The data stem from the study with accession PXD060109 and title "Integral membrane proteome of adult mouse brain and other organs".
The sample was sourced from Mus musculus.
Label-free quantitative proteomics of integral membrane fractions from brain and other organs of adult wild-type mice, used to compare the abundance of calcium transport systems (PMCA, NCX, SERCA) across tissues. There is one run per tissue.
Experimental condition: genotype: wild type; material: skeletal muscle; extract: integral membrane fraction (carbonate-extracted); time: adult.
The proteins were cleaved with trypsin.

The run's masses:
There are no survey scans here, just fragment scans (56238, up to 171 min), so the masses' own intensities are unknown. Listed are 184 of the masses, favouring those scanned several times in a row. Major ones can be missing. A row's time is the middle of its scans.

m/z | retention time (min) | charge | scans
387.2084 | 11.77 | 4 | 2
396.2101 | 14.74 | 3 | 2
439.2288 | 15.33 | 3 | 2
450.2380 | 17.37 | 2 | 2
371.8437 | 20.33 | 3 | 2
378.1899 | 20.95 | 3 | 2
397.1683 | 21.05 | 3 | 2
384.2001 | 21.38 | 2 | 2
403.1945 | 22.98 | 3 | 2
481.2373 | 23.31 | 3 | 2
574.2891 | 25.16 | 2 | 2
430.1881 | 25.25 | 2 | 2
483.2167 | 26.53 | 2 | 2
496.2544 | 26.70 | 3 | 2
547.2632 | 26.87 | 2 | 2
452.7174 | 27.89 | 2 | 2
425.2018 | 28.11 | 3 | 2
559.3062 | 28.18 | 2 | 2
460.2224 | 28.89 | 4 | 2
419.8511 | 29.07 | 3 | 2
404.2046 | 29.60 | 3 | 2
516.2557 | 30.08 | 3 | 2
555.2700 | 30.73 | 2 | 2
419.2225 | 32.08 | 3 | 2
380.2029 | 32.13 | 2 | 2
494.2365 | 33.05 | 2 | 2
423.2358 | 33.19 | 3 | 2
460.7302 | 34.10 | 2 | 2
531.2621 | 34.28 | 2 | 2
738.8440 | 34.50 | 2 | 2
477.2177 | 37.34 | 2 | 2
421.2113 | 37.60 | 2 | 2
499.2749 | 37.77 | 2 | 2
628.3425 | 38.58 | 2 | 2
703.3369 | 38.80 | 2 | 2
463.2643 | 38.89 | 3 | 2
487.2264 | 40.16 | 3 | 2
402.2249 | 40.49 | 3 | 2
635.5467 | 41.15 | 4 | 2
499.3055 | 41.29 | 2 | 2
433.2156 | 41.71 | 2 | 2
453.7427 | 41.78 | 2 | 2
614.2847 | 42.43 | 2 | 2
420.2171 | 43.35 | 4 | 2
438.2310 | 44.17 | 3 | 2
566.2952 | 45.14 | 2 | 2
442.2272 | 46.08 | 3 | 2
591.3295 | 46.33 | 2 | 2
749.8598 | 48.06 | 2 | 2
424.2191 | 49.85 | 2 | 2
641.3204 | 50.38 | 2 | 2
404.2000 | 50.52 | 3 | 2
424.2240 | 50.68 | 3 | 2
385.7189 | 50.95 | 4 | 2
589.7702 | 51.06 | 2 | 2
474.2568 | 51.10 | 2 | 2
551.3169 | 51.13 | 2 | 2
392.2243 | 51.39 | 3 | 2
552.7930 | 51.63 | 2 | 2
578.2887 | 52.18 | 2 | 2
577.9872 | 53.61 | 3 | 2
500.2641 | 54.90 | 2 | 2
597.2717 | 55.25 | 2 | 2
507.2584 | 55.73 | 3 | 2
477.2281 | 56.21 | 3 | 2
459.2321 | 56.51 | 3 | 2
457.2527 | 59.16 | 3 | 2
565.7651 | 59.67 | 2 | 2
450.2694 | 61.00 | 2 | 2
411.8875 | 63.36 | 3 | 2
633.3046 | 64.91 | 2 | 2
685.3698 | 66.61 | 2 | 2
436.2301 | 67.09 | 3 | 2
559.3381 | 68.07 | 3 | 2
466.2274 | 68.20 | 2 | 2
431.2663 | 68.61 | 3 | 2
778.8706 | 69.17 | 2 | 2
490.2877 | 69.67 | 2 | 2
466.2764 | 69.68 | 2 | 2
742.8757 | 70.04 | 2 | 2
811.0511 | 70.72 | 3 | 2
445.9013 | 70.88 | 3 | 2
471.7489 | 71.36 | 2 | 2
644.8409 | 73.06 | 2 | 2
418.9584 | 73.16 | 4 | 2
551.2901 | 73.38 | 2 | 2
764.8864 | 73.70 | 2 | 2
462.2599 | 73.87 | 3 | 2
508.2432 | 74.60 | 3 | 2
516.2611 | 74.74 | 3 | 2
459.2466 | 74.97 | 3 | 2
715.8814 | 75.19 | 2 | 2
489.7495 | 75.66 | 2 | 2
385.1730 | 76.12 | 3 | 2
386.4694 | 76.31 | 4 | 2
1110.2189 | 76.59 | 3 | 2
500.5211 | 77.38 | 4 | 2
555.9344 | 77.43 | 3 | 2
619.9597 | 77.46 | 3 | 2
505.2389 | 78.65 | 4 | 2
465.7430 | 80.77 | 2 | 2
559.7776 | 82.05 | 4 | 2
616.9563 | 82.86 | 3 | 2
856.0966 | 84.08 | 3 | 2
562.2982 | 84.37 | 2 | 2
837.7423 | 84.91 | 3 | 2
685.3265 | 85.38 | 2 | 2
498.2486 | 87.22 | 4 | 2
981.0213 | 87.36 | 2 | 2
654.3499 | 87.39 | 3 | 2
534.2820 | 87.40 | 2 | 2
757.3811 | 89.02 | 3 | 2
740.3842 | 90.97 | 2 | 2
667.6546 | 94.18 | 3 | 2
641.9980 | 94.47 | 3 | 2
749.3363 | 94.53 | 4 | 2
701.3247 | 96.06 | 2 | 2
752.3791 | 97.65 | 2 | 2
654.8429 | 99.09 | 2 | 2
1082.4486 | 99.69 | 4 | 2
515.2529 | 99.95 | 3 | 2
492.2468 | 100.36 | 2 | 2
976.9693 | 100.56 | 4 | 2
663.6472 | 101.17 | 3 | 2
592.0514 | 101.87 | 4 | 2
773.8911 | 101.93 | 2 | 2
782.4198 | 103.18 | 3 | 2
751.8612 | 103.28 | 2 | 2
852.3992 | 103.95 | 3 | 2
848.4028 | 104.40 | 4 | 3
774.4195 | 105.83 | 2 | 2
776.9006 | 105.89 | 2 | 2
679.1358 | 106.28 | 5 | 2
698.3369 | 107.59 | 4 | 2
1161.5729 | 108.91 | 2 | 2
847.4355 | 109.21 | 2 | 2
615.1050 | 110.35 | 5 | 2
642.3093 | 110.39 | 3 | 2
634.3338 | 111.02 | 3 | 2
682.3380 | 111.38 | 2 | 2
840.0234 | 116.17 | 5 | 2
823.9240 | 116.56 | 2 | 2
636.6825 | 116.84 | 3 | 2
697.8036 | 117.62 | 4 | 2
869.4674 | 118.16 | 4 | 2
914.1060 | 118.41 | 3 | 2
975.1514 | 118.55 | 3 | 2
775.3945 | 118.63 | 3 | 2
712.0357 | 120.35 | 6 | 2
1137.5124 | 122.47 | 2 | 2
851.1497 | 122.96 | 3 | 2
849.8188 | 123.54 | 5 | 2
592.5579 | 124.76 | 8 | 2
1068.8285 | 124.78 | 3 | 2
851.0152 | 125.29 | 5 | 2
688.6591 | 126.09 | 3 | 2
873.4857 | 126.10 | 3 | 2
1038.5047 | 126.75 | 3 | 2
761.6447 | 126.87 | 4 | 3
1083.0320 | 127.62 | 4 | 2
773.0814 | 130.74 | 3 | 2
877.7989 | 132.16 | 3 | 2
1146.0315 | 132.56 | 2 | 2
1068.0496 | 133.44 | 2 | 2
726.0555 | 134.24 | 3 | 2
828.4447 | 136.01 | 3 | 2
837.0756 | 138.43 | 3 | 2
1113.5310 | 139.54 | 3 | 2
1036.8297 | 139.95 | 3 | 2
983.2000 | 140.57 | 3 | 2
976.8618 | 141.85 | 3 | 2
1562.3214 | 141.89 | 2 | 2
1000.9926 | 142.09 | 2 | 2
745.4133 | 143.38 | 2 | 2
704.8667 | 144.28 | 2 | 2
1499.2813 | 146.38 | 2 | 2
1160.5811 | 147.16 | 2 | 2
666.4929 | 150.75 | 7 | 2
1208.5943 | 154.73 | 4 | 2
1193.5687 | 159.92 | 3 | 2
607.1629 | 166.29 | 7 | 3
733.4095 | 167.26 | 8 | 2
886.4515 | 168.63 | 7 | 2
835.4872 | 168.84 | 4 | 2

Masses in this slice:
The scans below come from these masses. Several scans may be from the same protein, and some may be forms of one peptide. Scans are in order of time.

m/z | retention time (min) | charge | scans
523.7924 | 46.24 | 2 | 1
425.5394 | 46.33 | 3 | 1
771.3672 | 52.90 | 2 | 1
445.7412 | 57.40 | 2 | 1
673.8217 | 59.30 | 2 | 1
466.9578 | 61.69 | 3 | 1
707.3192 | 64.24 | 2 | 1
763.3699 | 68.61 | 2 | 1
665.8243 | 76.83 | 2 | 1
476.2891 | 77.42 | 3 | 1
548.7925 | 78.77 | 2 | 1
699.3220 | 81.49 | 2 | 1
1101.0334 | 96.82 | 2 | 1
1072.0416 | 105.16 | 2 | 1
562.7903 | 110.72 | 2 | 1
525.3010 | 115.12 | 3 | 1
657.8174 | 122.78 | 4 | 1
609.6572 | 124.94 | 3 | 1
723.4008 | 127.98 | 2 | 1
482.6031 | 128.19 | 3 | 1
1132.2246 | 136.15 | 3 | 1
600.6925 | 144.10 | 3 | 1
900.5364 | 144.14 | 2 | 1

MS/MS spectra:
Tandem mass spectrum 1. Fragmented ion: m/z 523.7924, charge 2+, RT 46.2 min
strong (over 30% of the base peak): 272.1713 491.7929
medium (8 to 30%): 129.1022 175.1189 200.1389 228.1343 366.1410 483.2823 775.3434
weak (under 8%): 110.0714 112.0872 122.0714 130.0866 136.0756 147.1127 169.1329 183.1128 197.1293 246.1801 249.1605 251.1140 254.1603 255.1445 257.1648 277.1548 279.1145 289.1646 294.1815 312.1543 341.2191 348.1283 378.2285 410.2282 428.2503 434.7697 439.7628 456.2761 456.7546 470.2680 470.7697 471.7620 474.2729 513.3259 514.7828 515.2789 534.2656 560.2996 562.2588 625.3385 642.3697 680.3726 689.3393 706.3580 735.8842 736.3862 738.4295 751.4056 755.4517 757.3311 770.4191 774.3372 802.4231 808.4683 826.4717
Interpreted peaks: 112.0872 (imm. R-NH3); 175.1189 (y1); 200.1389 (a2); 228.1343 (b2); 257.1648 (y4-CH4SO^2); 289.1646 (y4^2); 341.2191 (b3); 378.2285 (y6-CH4SO^2); 410.2282 (y6^2); 470.2680 (b4); 491.7929 (p-CH4SO^2); 513.3259 (y4-CH4SO); 514.7828 (p-H2O^2); 515.2789 (p-NH3^2); 560.2996 (y4-NH3); 642.3697 (y5-CH4SO); 689.3393 (y5-NH3); 706.3580 (y5); 755.4517 (y6-CH4SO); 802.4231 (y6-NH3); 808.4683 (b7-CH4SO)
Leading candidate: NLIEVM(ox)RR
Conf.: 98%
Source protein: Sorting and assembly machinery component 50 homolog (Samm50, Q8BGH2)

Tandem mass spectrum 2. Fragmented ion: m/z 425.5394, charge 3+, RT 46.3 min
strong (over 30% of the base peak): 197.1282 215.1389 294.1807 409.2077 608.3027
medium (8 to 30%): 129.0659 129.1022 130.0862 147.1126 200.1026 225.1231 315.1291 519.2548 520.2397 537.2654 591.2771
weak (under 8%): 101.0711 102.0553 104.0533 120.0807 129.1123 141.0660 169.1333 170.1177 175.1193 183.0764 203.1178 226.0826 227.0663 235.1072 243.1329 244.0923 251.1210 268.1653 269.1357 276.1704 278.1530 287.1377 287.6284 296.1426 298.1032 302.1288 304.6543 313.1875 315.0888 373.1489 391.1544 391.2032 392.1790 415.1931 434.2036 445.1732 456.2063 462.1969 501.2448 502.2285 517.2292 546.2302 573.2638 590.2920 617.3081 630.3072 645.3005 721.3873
Interpreted peaks: none made
Leading candidate: not identified

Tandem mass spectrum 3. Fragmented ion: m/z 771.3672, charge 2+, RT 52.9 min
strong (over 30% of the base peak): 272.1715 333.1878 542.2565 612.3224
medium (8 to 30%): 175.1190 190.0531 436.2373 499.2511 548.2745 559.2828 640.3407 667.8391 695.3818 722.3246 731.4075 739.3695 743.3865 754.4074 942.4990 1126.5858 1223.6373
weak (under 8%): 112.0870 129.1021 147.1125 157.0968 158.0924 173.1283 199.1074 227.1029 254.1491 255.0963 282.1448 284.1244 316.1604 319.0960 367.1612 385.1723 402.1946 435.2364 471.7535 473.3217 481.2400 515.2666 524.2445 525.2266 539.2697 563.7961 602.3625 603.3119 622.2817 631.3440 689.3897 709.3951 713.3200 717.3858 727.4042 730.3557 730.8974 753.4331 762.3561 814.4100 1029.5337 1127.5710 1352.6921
Interpreted peaks: 112.0870 (imm. R-NH3); 129.1021 (y1-H2O); 147.1125 (y1); 190.0531 (b1); 255.0963 (b2-CH4SO); 282.1448 (internal PPS); 319.0960 (b2); 471.7535 (y8^2); 473.3217 (y4); 515.2666 (y9^2); 525.2266 (internal PSPQD); 563.7961 (y10^2); 602.3625 (y5); 603.3119 (y11-H2O^2); 612.3224 (y11^2); 622.2817 (internal PPSPQD); 667.8391 (y12-H2O^2); 717.3858 (y6); 739.3695 (p-CH4SO^2); 762.3561 (p-H2O^2); 942.4990 (y8); 1029.5337 (y9); 1126.5858 (y10); 1223.6373 (y11); 1352.6921 (y12)
Leading candidate: (ac)-M(ox)EPPSPQDEGLRK
Conf.: 99%
Source protein: Voltage-dependent L-type calcium channel subunit alpha-1S (Cacna1s, Q02789)

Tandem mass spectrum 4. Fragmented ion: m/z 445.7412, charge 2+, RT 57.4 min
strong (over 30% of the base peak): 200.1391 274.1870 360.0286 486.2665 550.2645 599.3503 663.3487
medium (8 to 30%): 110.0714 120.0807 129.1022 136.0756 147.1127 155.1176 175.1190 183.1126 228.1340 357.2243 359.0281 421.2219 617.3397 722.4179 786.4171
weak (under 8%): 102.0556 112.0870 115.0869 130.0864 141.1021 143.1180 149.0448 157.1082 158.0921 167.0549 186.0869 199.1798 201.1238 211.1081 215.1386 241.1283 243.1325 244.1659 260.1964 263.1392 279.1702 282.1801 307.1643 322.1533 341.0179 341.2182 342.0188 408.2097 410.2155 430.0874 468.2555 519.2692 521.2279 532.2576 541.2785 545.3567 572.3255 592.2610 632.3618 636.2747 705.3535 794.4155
Against scan 1, the neutral mass is about 156.10 Da lighter. Recurring here: that scan's b2, b3 and y1. Moved by the same mass: scan 1's y5 to 550.2645 (y4 here).
Interpreted peaks: 102.0556 (imm. E); 112.0870 (imm. R-NH3); 157.1082 (y1-H2O); 158.0921 (y1-NH3); 175.1190 (y1); 200.1391 (a2); 211.1081 (b2-NH3); 228.1340 (b2); 322.1533 (y2); 341.2182 (b3); 357.2243 (y3-CH4SO); 421.2219 (y3); 486.2665 (y4-CH4SO); 532.2576 (y4-H2O); 550.2645 (y4); 599.3503 (y5-CH4SO); 663.3487 (y5)
Leading candidate: NLIEVM(ox)R
Conf.: 99%
Source protein: Sorting and assembly machinery component 50 homolog (Samm50, Q8BGH2)

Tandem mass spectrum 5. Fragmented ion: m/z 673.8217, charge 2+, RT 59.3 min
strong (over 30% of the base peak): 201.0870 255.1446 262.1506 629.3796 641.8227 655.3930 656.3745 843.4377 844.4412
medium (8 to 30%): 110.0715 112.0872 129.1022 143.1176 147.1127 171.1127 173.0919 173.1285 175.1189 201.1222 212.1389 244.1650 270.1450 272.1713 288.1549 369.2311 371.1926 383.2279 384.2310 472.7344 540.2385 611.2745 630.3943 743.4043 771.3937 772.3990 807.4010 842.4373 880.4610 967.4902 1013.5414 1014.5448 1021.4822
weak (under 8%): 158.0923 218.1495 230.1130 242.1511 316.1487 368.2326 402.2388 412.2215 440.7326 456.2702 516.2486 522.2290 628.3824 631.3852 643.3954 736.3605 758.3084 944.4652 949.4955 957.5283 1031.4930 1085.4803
Interpreted peaks: 110.0715 (imm. H); 112.0872 (imm. R-NH3); 158.0923 (y1-NH3); 175.1189 (y1); 262.1506 (y2); 288.1549 (a3); 316.1487 (b3); 440.7326 (y8-CH4SO^2); 472.7344 (y8^2); 516.2486 (y9^2); 522.2290 (b5-H2O); 540.2385 (b5); 611.2745 (b6); 641.8227 (p-CH4SO^2); 736.3605 (y6); 743.4043 (y7-CH4SO); 758.3084 (b7); 807.4010 (y7); 880.4610 (y8-CH4SO); 944.4652 (y8); 967.4902 (y9-CH4SO); 1031.4930 (y9); 1085.4803 (b10)
Leading candidate: (fo)-SSLSHAM(ox)VIDSR
Conf.: 55%
Alternative assignments: S(fo)SLSHAM(ox)VIDSR (15%); SS(fo)LSHAM(ox)VIDSR (15%)
The fragments leave the site open.
Source protein: Sorting and assembly machinery component 50 homolog (Samm50, Q8BGH2)

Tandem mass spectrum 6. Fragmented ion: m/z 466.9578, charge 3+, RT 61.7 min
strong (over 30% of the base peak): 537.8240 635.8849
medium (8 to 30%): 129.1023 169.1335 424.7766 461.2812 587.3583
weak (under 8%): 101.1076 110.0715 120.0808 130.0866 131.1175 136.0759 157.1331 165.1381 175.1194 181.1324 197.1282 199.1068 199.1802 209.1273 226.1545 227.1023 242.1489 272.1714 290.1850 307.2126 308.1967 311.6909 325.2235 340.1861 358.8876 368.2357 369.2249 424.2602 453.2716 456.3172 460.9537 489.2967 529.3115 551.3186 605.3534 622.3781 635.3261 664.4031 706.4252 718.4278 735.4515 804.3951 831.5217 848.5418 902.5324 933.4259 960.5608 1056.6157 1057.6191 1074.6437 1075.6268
Interpreted peaks: 101.1076 (a1); 169.1335 (internal PV-CO); 175.1194 (y1); 197.1282 (internal PV); 199.1068 (internal PE-CO); 209.1273 (b2-NH3); 226.1545 (b2); 227.1023 (internal PE); 272.1714 (y2); 307.2126 (b3-H2O); 308.1967 (b3-NH3); 311.6909 (y5^2); 325.2235 (b3); 340.1861 (internal PEI); 358.8876 (y9^3); 368.2357 (y6^2); 369.2249 (y3); 424.2602 (y11^3); 424.7766 (y7^2); 453.2716 (internal PEIL); 460.9537 (p-H2O^3); 461.2812 (p-NH3^3); 489.2967 (y8^2); 529.3115 (y9-NH3^2); 537.8240 (y9^2); 551.3186 (b5); 587.3583 (y10^2); 605.3534 (y5-NH3); 622.3781 (y5); 635.8849 (y11^2); 664.4031 (b6); 706.4252 (internal PEILPR); 831.5217 (y7-NH3); 848.5418 (y7); 960.5608 (y8-NH3); 1057.6191 (y9-NH3); 1074.6437 (y9)
Leading candidate: KPVPEILPRPPR
Conf.: 99%
Source protein: Voltage-dependent L-type calcium channel subunit alpha-1S (Cacna1s, Q02789)

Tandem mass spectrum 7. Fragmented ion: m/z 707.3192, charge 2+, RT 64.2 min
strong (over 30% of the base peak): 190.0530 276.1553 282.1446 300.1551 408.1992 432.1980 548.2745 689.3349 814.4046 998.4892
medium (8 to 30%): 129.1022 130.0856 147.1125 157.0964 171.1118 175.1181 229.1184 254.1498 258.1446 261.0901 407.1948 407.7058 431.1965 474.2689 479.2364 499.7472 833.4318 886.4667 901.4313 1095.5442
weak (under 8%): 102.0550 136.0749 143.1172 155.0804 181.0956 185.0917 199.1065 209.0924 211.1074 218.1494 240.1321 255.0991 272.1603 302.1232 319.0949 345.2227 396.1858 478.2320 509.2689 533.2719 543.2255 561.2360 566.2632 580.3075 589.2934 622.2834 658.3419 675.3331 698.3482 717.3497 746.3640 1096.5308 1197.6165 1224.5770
Against scan 3, the neutral mass is about 128.10 Da lighter. Recurring here: that scan's b1 and b2. Moved by the same mass, divided by the ion's charge: scan 3's y4 to 345.2227 (y3 here), y5 to 474.2689 (y4 here), y6 to 589.2934 (y5 here), y8 to 814.4046 (y7 here), y8^2 to 407.7058 (y7^2 here).
Interpreted peaks: 102.0550 (imm. E); 175.1181 (y1); 190.0530 (b1); 255.0991 (b2-CH4SO); 282.1446 (internal PPS); 300.1551 (internal EGL); 319.0949 (b2); 345.2227 (y3); 407.7058 (y7^2); 474.2689 (y4); 499.7472 (y9^2); 548.2745 (y10^2); 589.2934 (y5); 622.2834 (internal PPSPQD); 717.3497 (y6); 814.4046 (y7); 901.4313 (y8); 998.4892 (y9); 1095.5442 (y10); 1224.5770 (y11)
Leading candidate: (ac)-M(ox)EPPSPQDEGLR
Conf.: 99%
Source protein: Voltage-dependent L-type calcium channel subunit alpha-1S (Cacna1s, Q02789)

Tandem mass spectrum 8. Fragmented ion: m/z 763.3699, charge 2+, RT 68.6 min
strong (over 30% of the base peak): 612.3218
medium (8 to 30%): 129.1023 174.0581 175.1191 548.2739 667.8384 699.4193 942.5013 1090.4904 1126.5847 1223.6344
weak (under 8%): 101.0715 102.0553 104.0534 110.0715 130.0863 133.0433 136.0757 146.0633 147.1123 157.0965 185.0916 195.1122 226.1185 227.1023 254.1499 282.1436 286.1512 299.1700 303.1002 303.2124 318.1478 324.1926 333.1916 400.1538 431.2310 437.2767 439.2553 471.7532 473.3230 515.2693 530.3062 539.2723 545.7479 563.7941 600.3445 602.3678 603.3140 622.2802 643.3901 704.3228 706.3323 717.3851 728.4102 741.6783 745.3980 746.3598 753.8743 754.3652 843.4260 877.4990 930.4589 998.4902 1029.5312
Against scan 3, the neutral mass is about 15.99 Da lighter. Shared peaks include scan 3's y8, y8^2, y9, y9^2, y10, y10^2, y11 and y11^2. Moved by the same mass: scan 3's b1 to 174.0581, b2 to 303.1002.
Interpreted peaks: 101.0715 (imm. Q); 102.0553 (imm. E); 104.0534 (imm. M); 129.1023 (y1-H2O); 130.0863 (y1-NH3); 146.0633 (a1); 147.1123 (y1); 157.0965 (internal PS-CO); 174.0581 (b1); 185.0916 (internal PS); 195.1122 (internal PP); 226.1185 (internal PQ); 227.1023 (internal EP); 282.1436 (internal PPS); 303.1002 (b2); 303.2124 (y2); 400.1538 (b3); 471.7532 (y8^2); 473.3230 (y4); 515.2693 (y9^2); 563.7941 (y10^2); 602.3678 (y5); 603.3140 (y11-H2O^2); 612.3218 (y11^2); 622.2802 (internal PPSPQD); 667.8384 (y12-H2O^2); 717.3851 (y6); 754.3652 (p-H2O^2); 942.5013 (y8); 1029.5312 (y9); 1126.5847 (y10); 1223.6344 (y11)
Leading candidate: (ac)-MEPPSPQDEGLRK
Conf.: 99%
Source protein: Voltage-dependent L-type calcium channel subunit alpha-1S (Cacna1s, Q02789)

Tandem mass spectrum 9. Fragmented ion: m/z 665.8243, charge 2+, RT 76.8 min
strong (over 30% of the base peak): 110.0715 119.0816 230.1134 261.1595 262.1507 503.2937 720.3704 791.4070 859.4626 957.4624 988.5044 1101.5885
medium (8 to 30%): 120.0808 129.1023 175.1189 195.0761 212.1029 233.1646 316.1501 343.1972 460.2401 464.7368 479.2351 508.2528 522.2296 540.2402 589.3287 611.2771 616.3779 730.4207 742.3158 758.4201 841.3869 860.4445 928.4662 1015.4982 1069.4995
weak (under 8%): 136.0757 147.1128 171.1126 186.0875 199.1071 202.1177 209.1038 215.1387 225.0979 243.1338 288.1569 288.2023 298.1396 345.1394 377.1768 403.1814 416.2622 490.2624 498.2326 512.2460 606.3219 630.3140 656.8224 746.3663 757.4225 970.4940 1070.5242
Interpreted peaks: 110.0715 (imm. H); 175.1189 (y1); 262.1507 (y2); 288.1569 (a3); 298.1396 (b3-H2O); 316.1501 (b3); 377.1768 (y3); 403.1814 (b4); 464.7368 (y8^2); 490.2624 (y4); 508.2528 (y9^2); 512.2460 (a5); 522.2296 (b5-H2O); 540.2402 (b5); 589.3287 (y5); 611.2771 (b6); 656.8224 (p-H2O^2); 720.3704 (y6); 742.3158 (b7); 791.4070 (y7); 841.3869 (b8); 928.4662 (y8); 1015.4982 (y9); 1069.4995 (b10)
Leading candidate: (fo)-SSLSHAMVIDSR
Conf.: 45%
Alternative assignments: SS(fo)LSHAMVIDSR (20%); S(fo)SLSHAMVIDSR (20%)
The fragments leave the site open.
Source protein: Sorting and assembly machinery component 50 homolog (Samm50, Q8BGH2)

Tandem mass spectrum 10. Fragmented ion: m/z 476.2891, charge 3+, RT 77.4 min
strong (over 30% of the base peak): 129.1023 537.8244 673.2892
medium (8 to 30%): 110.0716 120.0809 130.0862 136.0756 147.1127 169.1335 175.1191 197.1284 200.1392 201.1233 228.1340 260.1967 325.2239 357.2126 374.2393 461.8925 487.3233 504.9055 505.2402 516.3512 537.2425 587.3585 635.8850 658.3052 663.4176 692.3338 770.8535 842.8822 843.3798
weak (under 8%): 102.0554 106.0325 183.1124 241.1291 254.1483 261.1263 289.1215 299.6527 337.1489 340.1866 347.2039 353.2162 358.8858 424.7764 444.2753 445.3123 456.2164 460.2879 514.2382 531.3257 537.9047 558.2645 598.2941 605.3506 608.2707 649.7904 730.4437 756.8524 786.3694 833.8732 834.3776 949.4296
Interpreted peaks: 102.0554 (imm. E); 129.1023 (a1); 175.1191 (y1); 254.1483 (b2); 325.2239 (a3); 340.1866 (internal PEI); 353.2162 (b3); 358.8858 (y9^3); 424.7764 (y7^2); 537.8244 (y9^2); 587.3585 (y10^2); 605.3506 (y5-NH3); 635.8850 (y11^2)
Leading candidate: K(fo)PVPEILPRPPR
Conf.: 35%
Source protein: Voltage-dependent L-type calcium channel subunit alpha-1S (Cacna1s, Q02789), if the peptide is right

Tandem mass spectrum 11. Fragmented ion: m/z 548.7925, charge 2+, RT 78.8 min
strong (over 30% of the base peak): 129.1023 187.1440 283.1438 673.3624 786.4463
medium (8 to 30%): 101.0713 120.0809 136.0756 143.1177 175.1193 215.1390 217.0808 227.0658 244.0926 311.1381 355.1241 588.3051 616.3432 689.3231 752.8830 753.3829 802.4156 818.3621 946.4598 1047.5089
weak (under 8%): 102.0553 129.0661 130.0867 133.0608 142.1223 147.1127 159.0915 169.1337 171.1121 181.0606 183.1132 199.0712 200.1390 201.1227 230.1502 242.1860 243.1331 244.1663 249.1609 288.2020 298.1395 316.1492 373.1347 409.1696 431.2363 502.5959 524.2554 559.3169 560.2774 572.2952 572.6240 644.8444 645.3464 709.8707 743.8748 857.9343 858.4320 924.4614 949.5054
Interpreted peaks: 120.0809 (imm. F); 136.0756 (imm. Y); 175.1193 (y1); 283.1438 (a2); 311.1381 (b2); 559.3169 (y5); 616.3432 (y6); 673.3624 (y7); 786.4463 (y8); 949.5054 (y9)
Leading candidate: FYLGGPTSVR
Conf.: 99%
Source protein: Sorting and assembly machinery component 50 homolog (Samm50, Q8BGH2)

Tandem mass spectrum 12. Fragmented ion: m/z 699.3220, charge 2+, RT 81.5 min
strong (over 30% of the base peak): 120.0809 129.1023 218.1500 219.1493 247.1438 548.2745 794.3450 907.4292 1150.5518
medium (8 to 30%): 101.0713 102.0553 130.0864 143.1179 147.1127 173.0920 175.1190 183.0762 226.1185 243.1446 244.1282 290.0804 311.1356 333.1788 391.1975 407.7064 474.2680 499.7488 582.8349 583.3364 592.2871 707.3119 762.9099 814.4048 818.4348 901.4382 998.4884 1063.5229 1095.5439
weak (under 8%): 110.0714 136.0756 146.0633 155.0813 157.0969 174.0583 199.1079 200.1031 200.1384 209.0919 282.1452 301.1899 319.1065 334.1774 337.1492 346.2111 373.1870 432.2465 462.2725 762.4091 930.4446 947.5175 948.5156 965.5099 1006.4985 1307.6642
Relative to scan 7, this peptide measures about 15.99 Da lighter. The peaks in common include that scan's y4, y7, y7^2, y8, y9, y9^2, y10 and y10^2. Moved by the same mass: that scan's b1 to 174.0583.
Interpreted peaks: 101.0713 (imm. Q); 102.0553 (imm. E); 146.0633 (a1); 174.0583 (b1); 175.1190 (y1); 407.7064 (y7^2); 474.2680 (y4); 499.7488 (y9^2); 548.2745 (y10^2); 814.4048 (y7); 901.4382 (y8); 998.4884 (y9); 1095.5439 (y10)
Leading candidate: (ac)-MEPPSPQDEGLR
Conf.: 99%
Source protein: Voltage-dependent L-type calcium channel subunit alpha-1S (Cacna1s, Q02789)

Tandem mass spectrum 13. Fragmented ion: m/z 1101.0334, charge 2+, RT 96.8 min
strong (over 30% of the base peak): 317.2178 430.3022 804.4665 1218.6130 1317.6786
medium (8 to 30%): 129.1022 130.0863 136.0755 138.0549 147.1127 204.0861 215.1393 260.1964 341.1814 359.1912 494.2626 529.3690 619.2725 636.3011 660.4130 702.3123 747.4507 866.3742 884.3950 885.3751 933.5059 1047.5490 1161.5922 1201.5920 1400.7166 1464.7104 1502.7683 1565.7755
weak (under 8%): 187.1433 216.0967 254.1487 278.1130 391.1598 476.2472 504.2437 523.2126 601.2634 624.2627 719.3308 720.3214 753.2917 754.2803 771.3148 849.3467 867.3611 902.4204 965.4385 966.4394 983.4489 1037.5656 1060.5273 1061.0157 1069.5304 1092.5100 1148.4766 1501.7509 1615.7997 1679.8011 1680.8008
Interpreted peaks: 129.1022 (y1-H2O); 130.0863 (y1-NH3); 136.0755 (imm. Y); 147.1127 (y1); 187.1433 (a2); 215.1393 (b2); 216.0967 (internal NT); 254.1487 (b3-H2O); 260.1964 (y2); 278.1130 (internal YN); 317.2178 (y3); 341.1814 (b4-H2O); 359.1912 (b4); 430.3022 (y4); 504.2437 (b5-H2O); 529.3690 (y5); 619.2725 (b6-NH3); 636.3011 (b6); 660.4130 (y6); 719.3308 (b7-H2O); 720.3214 (b7-NH3); 747.4507 (y7); 804.4665 (y8); 866.3742 (b8-H2O); 867.3611 (b8-NH3); 933.5059 (y9); 983.4489 (b9); 1047.5490 (y10); 1092.5100 (p-NH3^2); 1161.5922 (y11); 1201.5920 (y12-NH3); 1218.6130 (y12); 1317.6786 (y13); 1400.7166 (y14-CH4SO); 1464.7104 (y14); 1565.7755 (y15); 1615.7997 (y16-CH4SO); 1679.8011 (y16); 1680.8008 (y16 13C)
Leading candidate: LTGSYNTM(ox)VGNNEGSMVLGLK
Conf.: 99%
Source protein: Sorting and assembly machinery component 50 homolog (Samm50, Q8BGH2)

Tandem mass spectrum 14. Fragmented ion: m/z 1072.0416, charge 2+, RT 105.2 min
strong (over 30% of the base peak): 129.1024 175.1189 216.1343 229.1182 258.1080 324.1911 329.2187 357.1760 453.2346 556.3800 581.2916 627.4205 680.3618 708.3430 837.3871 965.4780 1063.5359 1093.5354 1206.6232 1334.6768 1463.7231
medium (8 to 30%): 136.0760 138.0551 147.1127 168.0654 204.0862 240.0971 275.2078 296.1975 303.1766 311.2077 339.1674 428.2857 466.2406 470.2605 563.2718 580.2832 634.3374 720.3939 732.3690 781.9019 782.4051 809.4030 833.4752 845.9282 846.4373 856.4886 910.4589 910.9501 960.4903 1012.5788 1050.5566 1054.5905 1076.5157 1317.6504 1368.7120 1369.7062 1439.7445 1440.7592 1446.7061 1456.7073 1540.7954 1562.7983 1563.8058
Interpreted peaks: 136.0760 (imm. Y); 175.1189 (y1); 229.1182 (internal VE); 240.0971 (internal EQ-H2O); 258.1080 (internal EQ); 296.1975 (a3); 303.1766 (y2); 324.1911 (b3); 339.1674 (internal VEQ-H2O); 357.1760 (internal VEQ); 453.2346 (b4); 466.2406 (y3); 470.2605 (internal LVEQ); 580.2832 (y4); 581.2916 (b5); 680.3618 (b6); 708.3430 (y5); 732.3690 (y11^2); 781.9019 (y12^2); 782.4051 (b13^2); 809.4030 (b7); 837.3871 (y6); 845.9282 (y13^2); 846.4373 (y13^2 13C); 910.4589 (y14^2); 965.4780 (y7); 1050.5566 (b9); 1063.5359 (p-NH3^2); 1076.5157 (y8-NH3); 1093.5354 (y8); 1206.6232 (y9); 1317.6504 (y10-NH3); 1334.6768 (y10); 1446.7061 (y11-NH3); 1463.7231 (y11); 1562.7983 (y12); 1563.8058 (b13)
Leading candidate: (pyro)-QLVEQVEQIQKEQNYQR
Conf.: 99%
Source protein: Transmembrane emp24 domain-containing protein 9 (Tmed9, Q99KF1)

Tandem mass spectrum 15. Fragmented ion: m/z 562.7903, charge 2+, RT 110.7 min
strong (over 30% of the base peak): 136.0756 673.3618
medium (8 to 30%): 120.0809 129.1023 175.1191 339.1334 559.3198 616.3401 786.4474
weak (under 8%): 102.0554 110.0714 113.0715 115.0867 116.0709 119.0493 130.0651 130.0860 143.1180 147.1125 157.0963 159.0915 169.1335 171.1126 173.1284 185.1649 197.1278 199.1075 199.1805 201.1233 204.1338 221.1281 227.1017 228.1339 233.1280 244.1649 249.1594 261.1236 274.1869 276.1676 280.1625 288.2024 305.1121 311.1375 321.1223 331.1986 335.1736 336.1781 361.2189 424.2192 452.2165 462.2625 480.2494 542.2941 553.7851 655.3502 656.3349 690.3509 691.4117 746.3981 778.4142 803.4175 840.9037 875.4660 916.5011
Relative to scan 11, this peptide measures about 28.00 Da heavier. Recurring here: scan 11's y1, y5, y6, y7 and y8. Moved by the same mass: scan 11's b2 to 339.1334.
Interpreted peaks: 120.0809 (imm. F); 136.0756 (imm. Y); 143.1180 (internal LG-CO); 171.1126 (internal LG); 175.1191 (y1); 199.1075 (internal PT); 228.1339 (internal LGG); 274.1869 (y2); 280.1625 (y5^2); 311.1375 (a2); 321.1223 (b2-H2O); 339.1334 (b2); 361.2189 (y3); 424.2192 (a3); 452.2165 (b3); 462.2625 (y4); 542.2941 (y5-NH3); 553.7851 (p-H2O^2); 559.3198 (y5); 616.3401 (y6); 655.3502 (y7-H2O); 656.3349 (y7-NH3); 673.3618 (y7); 786.4474 (y8)
Leading candidate: (fo)-FYLGGPTSVR
Conf.: 85%
Source protein: Sorting and assembly machinery component 50 homolog (Samm50, Q8BGH2)

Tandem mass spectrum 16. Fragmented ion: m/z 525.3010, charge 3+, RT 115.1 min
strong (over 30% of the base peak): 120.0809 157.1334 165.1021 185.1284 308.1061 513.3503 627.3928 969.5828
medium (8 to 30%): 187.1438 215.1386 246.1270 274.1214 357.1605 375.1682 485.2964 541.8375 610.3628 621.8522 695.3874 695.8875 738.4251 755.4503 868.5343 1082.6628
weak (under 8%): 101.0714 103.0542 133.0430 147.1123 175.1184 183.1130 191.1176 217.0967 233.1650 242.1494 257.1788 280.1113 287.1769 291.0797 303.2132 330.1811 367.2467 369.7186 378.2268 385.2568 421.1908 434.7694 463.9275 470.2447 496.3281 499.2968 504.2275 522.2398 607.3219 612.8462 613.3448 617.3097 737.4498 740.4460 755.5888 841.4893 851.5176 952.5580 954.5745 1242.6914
Interpreted peaks: 101.0714 (imm. Q); 120.0809 (imm. F); 133.0430 (imm. C(cam)); 147.1123 (y1); 157.1334 (a2); 185.1284 (b2); 187.1438 (internal LT-CO); 215.1386 (internal LT); 242.1494 (internal LQ); 246.1270 (internal C(cam)L-CO); 257.1788 (y4^2); 274.1214 (internal C(cam)L); 280.1113 (internal FC(cam)-CO); 303.2132 (y2); 308.1061 (internal FC(cam)); 357.1605 (internal C(cam)LT-H2O); 367.2467 (internal PLR); 369.7186 (y6-NH3^2); 375.1682 (internal C(cam)LT); 378.2268 (y6^2); 421.1908 (internal LFC(cam)); 434.7694 (y7^2); 463.9275 (y11^3); 485.2964 (y8^2); 496.3281 (y4-NH3); 513.3503 (y4); 522.2398 (internal FC(cam)LT); 541.8375 (y9^2); 610.3628 (y5-NH3); 612.8462 (y10-H2O^2); 613.3448 (y10-NH3^2); 621.8522 (y10^2); 627.3928 (y5); 695.3874 (y11^2); 695.8875 (y11^2 13C); 738.4251 (y6-NH3); 755.4503 (y6); 868.5343 (y7); 952.5580 (y8-NH3); 969.5828 (y8); 1082.6628 (y9); 1242.6914 (y10)
Leading candidate: ALFC(cam)LTLQNPLRK
Conf.: 99%
Source protein: Voltage-dependent L-type calcium channel subunit alpha-1S (Cacna1s, Q02789)

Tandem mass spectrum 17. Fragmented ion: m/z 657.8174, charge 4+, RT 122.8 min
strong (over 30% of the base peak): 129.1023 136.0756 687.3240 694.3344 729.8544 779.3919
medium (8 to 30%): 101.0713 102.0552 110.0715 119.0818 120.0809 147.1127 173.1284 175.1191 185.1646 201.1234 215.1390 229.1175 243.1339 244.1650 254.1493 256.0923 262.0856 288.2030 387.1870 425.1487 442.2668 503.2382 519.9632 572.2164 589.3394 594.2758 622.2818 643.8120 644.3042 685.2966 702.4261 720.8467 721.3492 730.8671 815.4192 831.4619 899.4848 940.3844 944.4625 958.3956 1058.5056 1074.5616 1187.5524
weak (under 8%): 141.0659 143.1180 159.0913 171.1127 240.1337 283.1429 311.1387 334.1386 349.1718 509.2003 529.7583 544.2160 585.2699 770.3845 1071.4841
Interpreted peaks: 102.0552 (imm. E); 120.0809 (imm. F); 136.0756 (imm. Y); 143.1180 (internal IG-CO); 171.1127 (internal IG); 173.1284 (internal TV-CO); 175.1191 (y1); 201.1234 (internal TV); 229.1175 (internal DI); 262.0856 (b2); 283.1429 (internal YF-CO); 311.1387 (internal YF); 387.1870 (internal IGTD); 425.1487 (b3); 503.2382 (y4); 529.7583 (y9^2); 572.2164 (b4); 585.2699 (y10-H2O^2); 594.2758 (y10^2); 643.8120 (y11^2); 685.2966 (b5); 687.3240 (y6); 694.3344 (y12^2); 720.8467 (y13-H2O^2); 721.3492 (y13-H2O^2 13C); 729.8544 (y13^2); 770.3845 (y14-H2O^2); 779.3919 (y14^2); 815.4192 (y7); 940.3844 (b8-H2O); 944.4625 (y8); 958.3956 (b8); 1058.5056 (y9); 1071.4841 (b9); 1187.5524 (y10)
Leading candidate: TC(cam)YFIGTDIVATVENEKPSPC(cam)AR
Conf.: 99%
Source protein: Voltage-dependent L-type calcium channel subunit alpha-1S (Cacna1s, Q02789)

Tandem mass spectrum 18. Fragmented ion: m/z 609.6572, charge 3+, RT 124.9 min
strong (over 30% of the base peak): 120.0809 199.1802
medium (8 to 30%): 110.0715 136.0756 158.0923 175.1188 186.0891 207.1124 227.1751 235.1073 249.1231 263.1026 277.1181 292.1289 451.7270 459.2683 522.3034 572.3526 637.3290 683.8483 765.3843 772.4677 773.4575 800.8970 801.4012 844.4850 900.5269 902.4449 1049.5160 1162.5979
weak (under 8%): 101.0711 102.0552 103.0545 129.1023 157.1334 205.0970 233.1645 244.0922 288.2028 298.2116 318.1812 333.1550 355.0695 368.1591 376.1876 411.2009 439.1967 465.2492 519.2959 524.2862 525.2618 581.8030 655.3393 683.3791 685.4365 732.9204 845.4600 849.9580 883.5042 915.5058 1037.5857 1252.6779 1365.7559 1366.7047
Interpreted peaks: 101.0711 (imm. Q); 110.0715 (imm. H); 120.0809 (imm. F); 136.0756 (imm. Y); 158.0923 (y1-NH3); 175.1188 (y1); 199.1802 (a2); 205.0970 (internal GF); 207.1124 (internal AY-CO); 227.1751 (b2); 235.1073 (internal AY); 244.0922 (internal QD); 288.2028 (y2); 292.1289 (internal AYG); 298.2116 (b3); 318.1812 (internal GFL); 368.1591 (internal YGF); 439.1967 (internal AYGF); 451.7270 (y7^2); 465.2492 (internal GFLF); 522.3034 (y4); 525.2618 (y8^2); 581.8030 (y9^2); 637.3290 (y5); 655.3393 (y10^2); 683.8483 (y11^2); 765.3843 (y6); 800.8970 (y13^2); 801.4012 (y13^2 13C); 902.4449 (y7); 1049.5160 (y8); 1162.5979 (y9)
Leading candidate: IIAYGFLFHQDAYLR
Conf.: 99%
Source protein: Voltage-dependent L-type calcium channel subunit alpha-1S (Cacna1s, Q02789)

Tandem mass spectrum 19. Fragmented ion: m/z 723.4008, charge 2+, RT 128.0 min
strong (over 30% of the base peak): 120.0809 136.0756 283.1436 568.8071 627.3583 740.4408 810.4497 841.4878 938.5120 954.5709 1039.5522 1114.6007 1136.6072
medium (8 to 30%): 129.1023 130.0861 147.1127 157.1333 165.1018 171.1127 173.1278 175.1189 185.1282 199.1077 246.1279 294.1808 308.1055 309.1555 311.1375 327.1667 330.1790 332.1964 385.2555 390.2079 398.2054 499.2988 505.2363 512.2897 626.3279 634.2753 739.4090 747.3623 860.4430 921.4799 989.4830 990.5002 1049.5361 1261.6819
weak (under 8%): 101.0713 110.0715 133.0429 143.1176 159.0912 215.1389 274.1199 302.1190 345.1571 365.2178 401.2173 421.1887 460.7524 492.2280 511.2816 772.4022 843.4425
Against scan 16, this peptide measures about 128.09 Da lighter. Shared peaks include scan 16's b2. Moved by the same mass: that scan's y2 to 175.1189 (y1 here), y4 to 385.2555 (y3 here), y5 to 499.2988 (y4 here), y6 to 627.3583 (y5 here), y7 to 740.4408 (y6 here).
Interpreted peaks: 101.0713 (imm. Q); 120.0809 (imm. F); 133.0429 (imm. C(cam)); 157.1333 (a2); 175.1189 (y1); 185.1282 (b2); 332.1964 (b3); 385.2555 (y3); 421.1887 (internal LFC(cam)); 492.2280 (b4); 499.2988 (y4); 627.3583 (y5); 740.4408 (y6); 841.4878 (y7); 954.5709 (y8); 1114.6007 (y9); 1261.6819 (y10)
Leading candidate: ALFC(cam)LTLQNPLR
Conf.: 99%
Source protein: Voltage-dependent L-type calcium channel subunit alpha-1S (Cacna1s, Q02789)
Another precursor seems to contribute: ASDGFC(cam)IAQNIELIEDSQR/3 at m/z 722.68, with 390.2079 (y3); 505.2363 (y4); 634.2753 (y5); 747.3623 (y6); 860.4430 (y7); 989.4830 (y8)

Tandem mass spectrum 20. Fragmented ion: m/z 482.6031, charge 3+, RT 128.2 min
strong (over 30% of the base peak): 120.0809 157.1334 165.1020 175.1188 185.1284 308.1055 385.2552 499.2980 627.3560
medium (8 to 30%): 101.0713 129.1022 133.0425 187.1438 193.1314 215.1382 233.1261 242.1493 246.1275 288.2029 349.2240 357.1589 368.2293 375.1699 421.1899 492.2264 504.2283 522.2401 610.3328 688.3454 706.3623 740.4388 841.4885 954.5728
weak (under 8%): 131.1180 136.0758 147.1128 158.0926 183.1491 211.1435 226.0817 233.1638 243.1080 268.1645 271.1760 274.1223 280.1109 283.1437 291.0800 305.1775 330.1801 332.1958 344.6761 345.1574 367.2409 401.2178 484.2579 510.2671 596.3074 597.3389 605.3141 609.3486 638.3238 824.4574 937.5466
The same neutral mass as scan 19, in a different charge state and at about the same time. Shared peaks include scan 19's b4, y1, y3, y4, y5, y6, y7 and y8.
Interpreted peaks: 101.0713 (imm. Q); 120.0809 (imm. F); 133.0425 (imm. C(cam)); 157.1334 (a2); 158.0926 (y1-NH3); 175.1188 (y1); 183.1491 (internal PL-CO); 185.1284 (b2); 187.1438 (internal LT-CO); 193.1314 (y3^2); 211.1435 (internal PL); 215.1382 (internal LT); 242.1493 (internal LQ); 243.1080 (internal QN); 246.1275 (internal C(cam)L-CO); 271.1760 (y2-NH3); 274.1223 (internal C(cam)L); 280.1109 (internal FC(cam)-CO); 288.2029 (y2); 308.1055 (internal FC(cam)); 332.1958 (b3); 357.1589 (internal C(cam)LT-H2O); 368.2293 (y3-NH3); 375.1699 (internal C(cam)LT); 385.2552 (y3); 421.1899 (internal LFC(cam)); 492.2264 (b4); 499.2980 (y4); 522.2401 (internal FC(cam)LT); 605.3141 (b5); 610.3328 (y5-NH3); 627.3560 (y5); 688.3454 (b6-H2O); 706.3623 (b6); 740.4388 (y6); 824.4574 (y7-NH3); 841.4885 (y7); 937.5466 (y8-NH3); 954.5728 (y8)
Leading candidate: ALFC(cam)LTLQNPLR
Conf.: 99%
Source protein: Voltage-dependent L-type calcium channel subunit alpha-1S (Cacna1s, Q02789)

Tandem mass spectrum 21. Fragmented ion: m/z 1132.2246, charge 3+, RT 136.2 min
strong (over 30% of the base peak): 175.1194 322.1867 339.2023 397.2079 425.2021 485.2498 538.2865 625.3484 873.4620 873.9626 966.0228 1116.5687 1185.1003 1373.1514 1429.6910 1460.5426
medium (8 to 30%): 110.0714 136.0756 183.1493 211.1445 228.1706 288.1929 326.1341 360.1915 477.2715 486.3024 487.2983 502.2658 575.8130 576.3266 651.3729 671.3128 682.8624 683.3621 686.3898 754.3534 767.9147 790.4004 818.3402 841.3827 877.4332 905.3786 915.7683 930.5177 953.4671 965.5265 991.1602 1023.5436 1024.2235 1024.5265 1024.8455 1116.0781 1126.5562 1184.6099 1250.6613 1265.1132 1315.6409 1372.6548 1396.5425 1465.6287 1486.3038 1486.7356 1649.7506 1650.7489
Interpreted peaks: 110.0714 (imm. H); 175.1194 (y1); 326.1341 (b3); 397.2079 (a4); 425.2021 (b4); 538.2865 (b5); 575.8130 (y9^2); 625.3484 (y10^2); 651.3729 (b6); 682.8624 (y11^2); 683.3621 (y11^2 13C); 767.9147 (y13^2); 873.4620 (y15^2); 873.9626 (y15^2 13C); 965.5265 (y17^2); 966.0228 (y17^2 13C); 1116.0781 (y20^2); 1126.5562 (p-NH3^3); 1184.6099 (y21^2); 1372.6548 (y24^2); 1465.6287 (b13); 1649.7506 (b15); 1650.7489 (b15 13C)
Leading candidate: (pyro)-QVDVLIDTC(cam)HGEDALPNGLDVTFEVTELRR
Conf.: 90%
Source protein: Sorting and assembly machinery component 50 homolog (Samm50, Q8BGH2)

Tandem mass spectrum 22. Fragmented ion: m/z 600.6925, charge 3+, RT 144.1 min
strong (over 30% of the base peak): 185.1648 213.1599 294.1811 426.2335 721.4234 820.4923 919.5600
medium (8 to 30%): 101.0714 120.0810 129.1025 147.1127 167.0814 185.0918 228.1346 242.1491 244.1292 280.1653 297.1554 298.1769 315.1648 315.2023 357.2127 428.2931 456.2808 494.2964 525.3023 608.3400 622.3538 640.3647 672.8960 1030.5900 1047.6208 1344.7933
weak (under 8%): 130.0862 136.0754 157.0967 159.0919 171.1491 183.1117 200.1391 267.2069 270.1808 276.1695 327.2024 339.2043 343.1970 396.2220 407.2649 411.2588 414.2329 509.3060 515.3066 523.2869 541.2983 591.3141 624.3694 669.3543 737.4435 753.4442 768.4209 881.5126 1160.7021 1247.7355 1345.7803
Interpreted peaks: 101.0714 (imm. Q); 120.0810 (imm. F); 129.1025 (y1-H2O); 130.0862 (y1-NH3); 147.1127 (y1); 157.0967 (internal GV); 167.0814 (internal PS-H2O); 185.0918 (internal PS); 185.1648 (a2); 200.1391 (internal QV-CO); 213.1599 (b2); 228.1346 (internal QV); 242.1491 (internal LQ); 244.1292 (internal VSG); 276.1695 (y2-H2O); 280.1653 (internal PSL-H2O); 294.1811 (y2); 297.1554 (internal LNS-H2O); 298.1769 (internal PSL); 315.1648 (internal LNS); 327.2024 (internal QVV); 339.2043 (b4-H2O); 343.1970 (internal VSGV); 357.2127 (b4); 407.2649 (y3); 414.2329 (internal VLNS); 426.2335 (internal PSLQ); 456.2808 (b5); 494.2964 (y4); 515.3066 (y9-H2O^2); 525.3023 (internal PSLQV); 591.3141 (y5-NH3); 608.3400 (y5); 622.3538 (b7-H2O); 624.3694 (y11^2); 640.3647 (b7); 672.8960 (y12^2); 721.4234 (y6); 753.4442 (b8); 820.4923 (y7); 881.5126 (b9); 919.5600 (y8); 1030.5900 (y9-NH3); 1047.6208 (y9); 1160.7021 (y10); 1247.7355 (y11); 1344.7933 (y12)
Leading candidate: LVSGVPSLQVVLNSIFK
Conf.: 99%
Source protein: Voltage-dependent L-type calcium channel subunit alpha-1S (Cacna1s, Q02789)

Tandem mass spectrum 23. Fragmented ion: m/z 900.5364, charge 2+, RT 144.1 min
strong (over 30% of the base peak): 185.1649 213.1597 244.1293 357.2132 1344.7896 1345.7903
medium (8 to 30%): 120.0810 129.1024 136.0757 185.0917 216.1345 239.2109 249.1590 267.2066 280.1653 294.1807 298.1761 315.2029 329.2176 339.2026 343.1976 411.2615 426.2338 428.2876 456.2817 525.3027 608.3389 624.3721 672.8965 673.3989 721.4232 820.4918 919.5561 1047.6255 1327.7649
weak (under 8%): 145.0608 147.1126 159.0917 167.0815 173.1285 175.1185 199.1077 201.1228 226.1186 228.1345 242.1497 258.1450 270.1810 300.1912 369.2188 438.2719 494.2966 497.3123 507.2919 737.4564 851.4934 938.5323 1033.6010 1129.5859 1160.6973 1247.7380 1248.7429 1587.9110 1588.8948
Same neutral mass as scan 22, at another charge and at about the same time. Shared peaks include scan 22's y7, y8, y9, y10, y11, y11^2, y12 and y12^2.
Interpreted peaks: 120.0810 (imm. F); 129.1024 (y1-H2O); 145.0608 (internal SG); 147.1126 (y1); 167.0815 (internal PS-H2O); 173.1285 (internal SL-CO); 185.0917 (internal PS); 185.1649 (a2); 201.1228 (internal SL); 213.1597 (b2); 226.1186 (internal VSG-H2O); 228.1345 (internal QV); 242.1497 (internal LQ); 244.1293 (internal VSG); 280.1653 (internal PSL-H2O); 294.1807 (y2); 298.1761 (internal PSL); 300.1912 (b3); 329.2176 (a4); 339.2026 (b4-H2O); 343.1976 (internal VSGV); 357.2132 (b4); 426.2338 (internal PSLQ); 428.2876 (a5); 438.2719 (b5-H2O); 456.2817 (b5); 494.2966 (y4); 525.3027 (internal PSLQV); 608.3389 (y5); 624.3721 (y11^2); 672.8965 (y12^2); 673.3989 (y12^2 13C); 721.4232 (y6); 820.4918 (y7); 919.5561 (y8); 1047.6255 (y9); 1160.6973 (y10); 1247.7380 (y11); 1248.7429 (y11 13C); 1327.7649 (y12-NH3); 1344.7896 (y12); 1345.7903 (y12 13C); 1587.9110 (y15)
Leading candidate: LVSGVPSLQVVLNSIFK
Conf.: 99%
Source protein: Voltage-dependent L-type calcium channel subunit alpha-1S (Cacna1s, Q02789)

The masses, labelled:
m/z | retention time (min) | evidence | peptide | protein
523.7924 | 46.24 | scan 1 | NLIEVM(ox)RR | Samm50
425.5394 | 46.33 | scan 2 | unlabelled | -
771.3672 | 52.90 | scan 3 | (ac)-M(ox)EPPSPQDEGLRK | Cacna1s
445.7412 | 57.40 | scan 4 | NLIEVM(ox)R | Samm50
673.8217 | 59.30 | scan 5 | (fo)-SSLSHAM(ox)VIDSR (site uncertain) | Samm50
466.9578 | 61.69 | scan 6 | KPVPEILPRPPR | Cacna1s
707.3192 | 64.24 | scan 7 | (ac)-M(ox)EPPSPQDEGLR | Cacna1s
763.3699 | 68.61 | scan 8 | (ac)-MEPPSPQDEGLRK | Cacna1s
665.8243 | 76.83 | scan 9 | (fo)-SSLSHAMVIDSR (site uncertain) | Samm50
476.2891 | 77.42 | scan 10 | K(fo)PVPEILPRPPR (only a guess) | Cacna1s, if the peptide is right
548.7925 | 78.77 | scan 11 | FYLGGPTSVR | Samm50
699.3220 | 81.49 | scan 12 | (ac)-MEPPSPQDEGLR | Cacna1s
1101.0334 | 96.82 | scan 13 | LTGSYNTM(ox)VGNNEGSMVLGLK | Samm50
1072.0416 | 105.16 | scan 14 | (pyro)-QLVEQVEQIQKEQNYQR | Tmed9
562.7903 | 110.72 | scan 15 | (fo)-FYLGGPTSVR | Samm50
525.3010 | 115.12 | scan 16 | ALFC(cam)LTLQNPLRK | Cacna1s
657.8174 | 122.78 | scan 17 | TC(cam)YFIGTDIVATVENEKPSPC(cam)AR | Cacna1s
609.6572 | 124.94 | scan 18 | IIAYGFLFHQDAYLR | Cacna1s
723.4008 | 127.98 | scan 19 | ALFC(cam)LTLQNPLR | Cacna1s
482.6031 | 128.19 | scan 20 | ALFC(cam)LTLQNPLR | Cacna1s
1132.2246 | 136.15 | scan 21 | (pyro)-QVDVLIDTC(cam)HGEDALPNGLDVTFEVTELRR | Samm50
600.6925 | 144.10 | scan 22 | LVSGVPSLQVVLNSIFK | Cacna1s
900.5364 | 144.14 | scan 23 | LVSGVPSLQVVLNSIFK | Cacna1s

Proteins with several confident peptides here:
- Scans 1, 4, 5, 9, 11, 13, 15 and 21: 6 peptides of Sorting and assembly machinery component 50 homolog (Samm50, Q8BGH2). These scans cover residues 75-82, 98-148, 256-267 and 337-346 of its 469 residues.
- Scans 3, 6, 7, 8, 12, 16, 17, 18, 19, 20, 22 and 23: 8 peptides of Voltage-dependent L-type calcium channel subunit alpha-1S (Cacna1s, Q02789). These scans cover residues 1-13, 18-42, 105-119, 175-191 and 225-247 of its 1852 residues. Scan 10 may belong here too.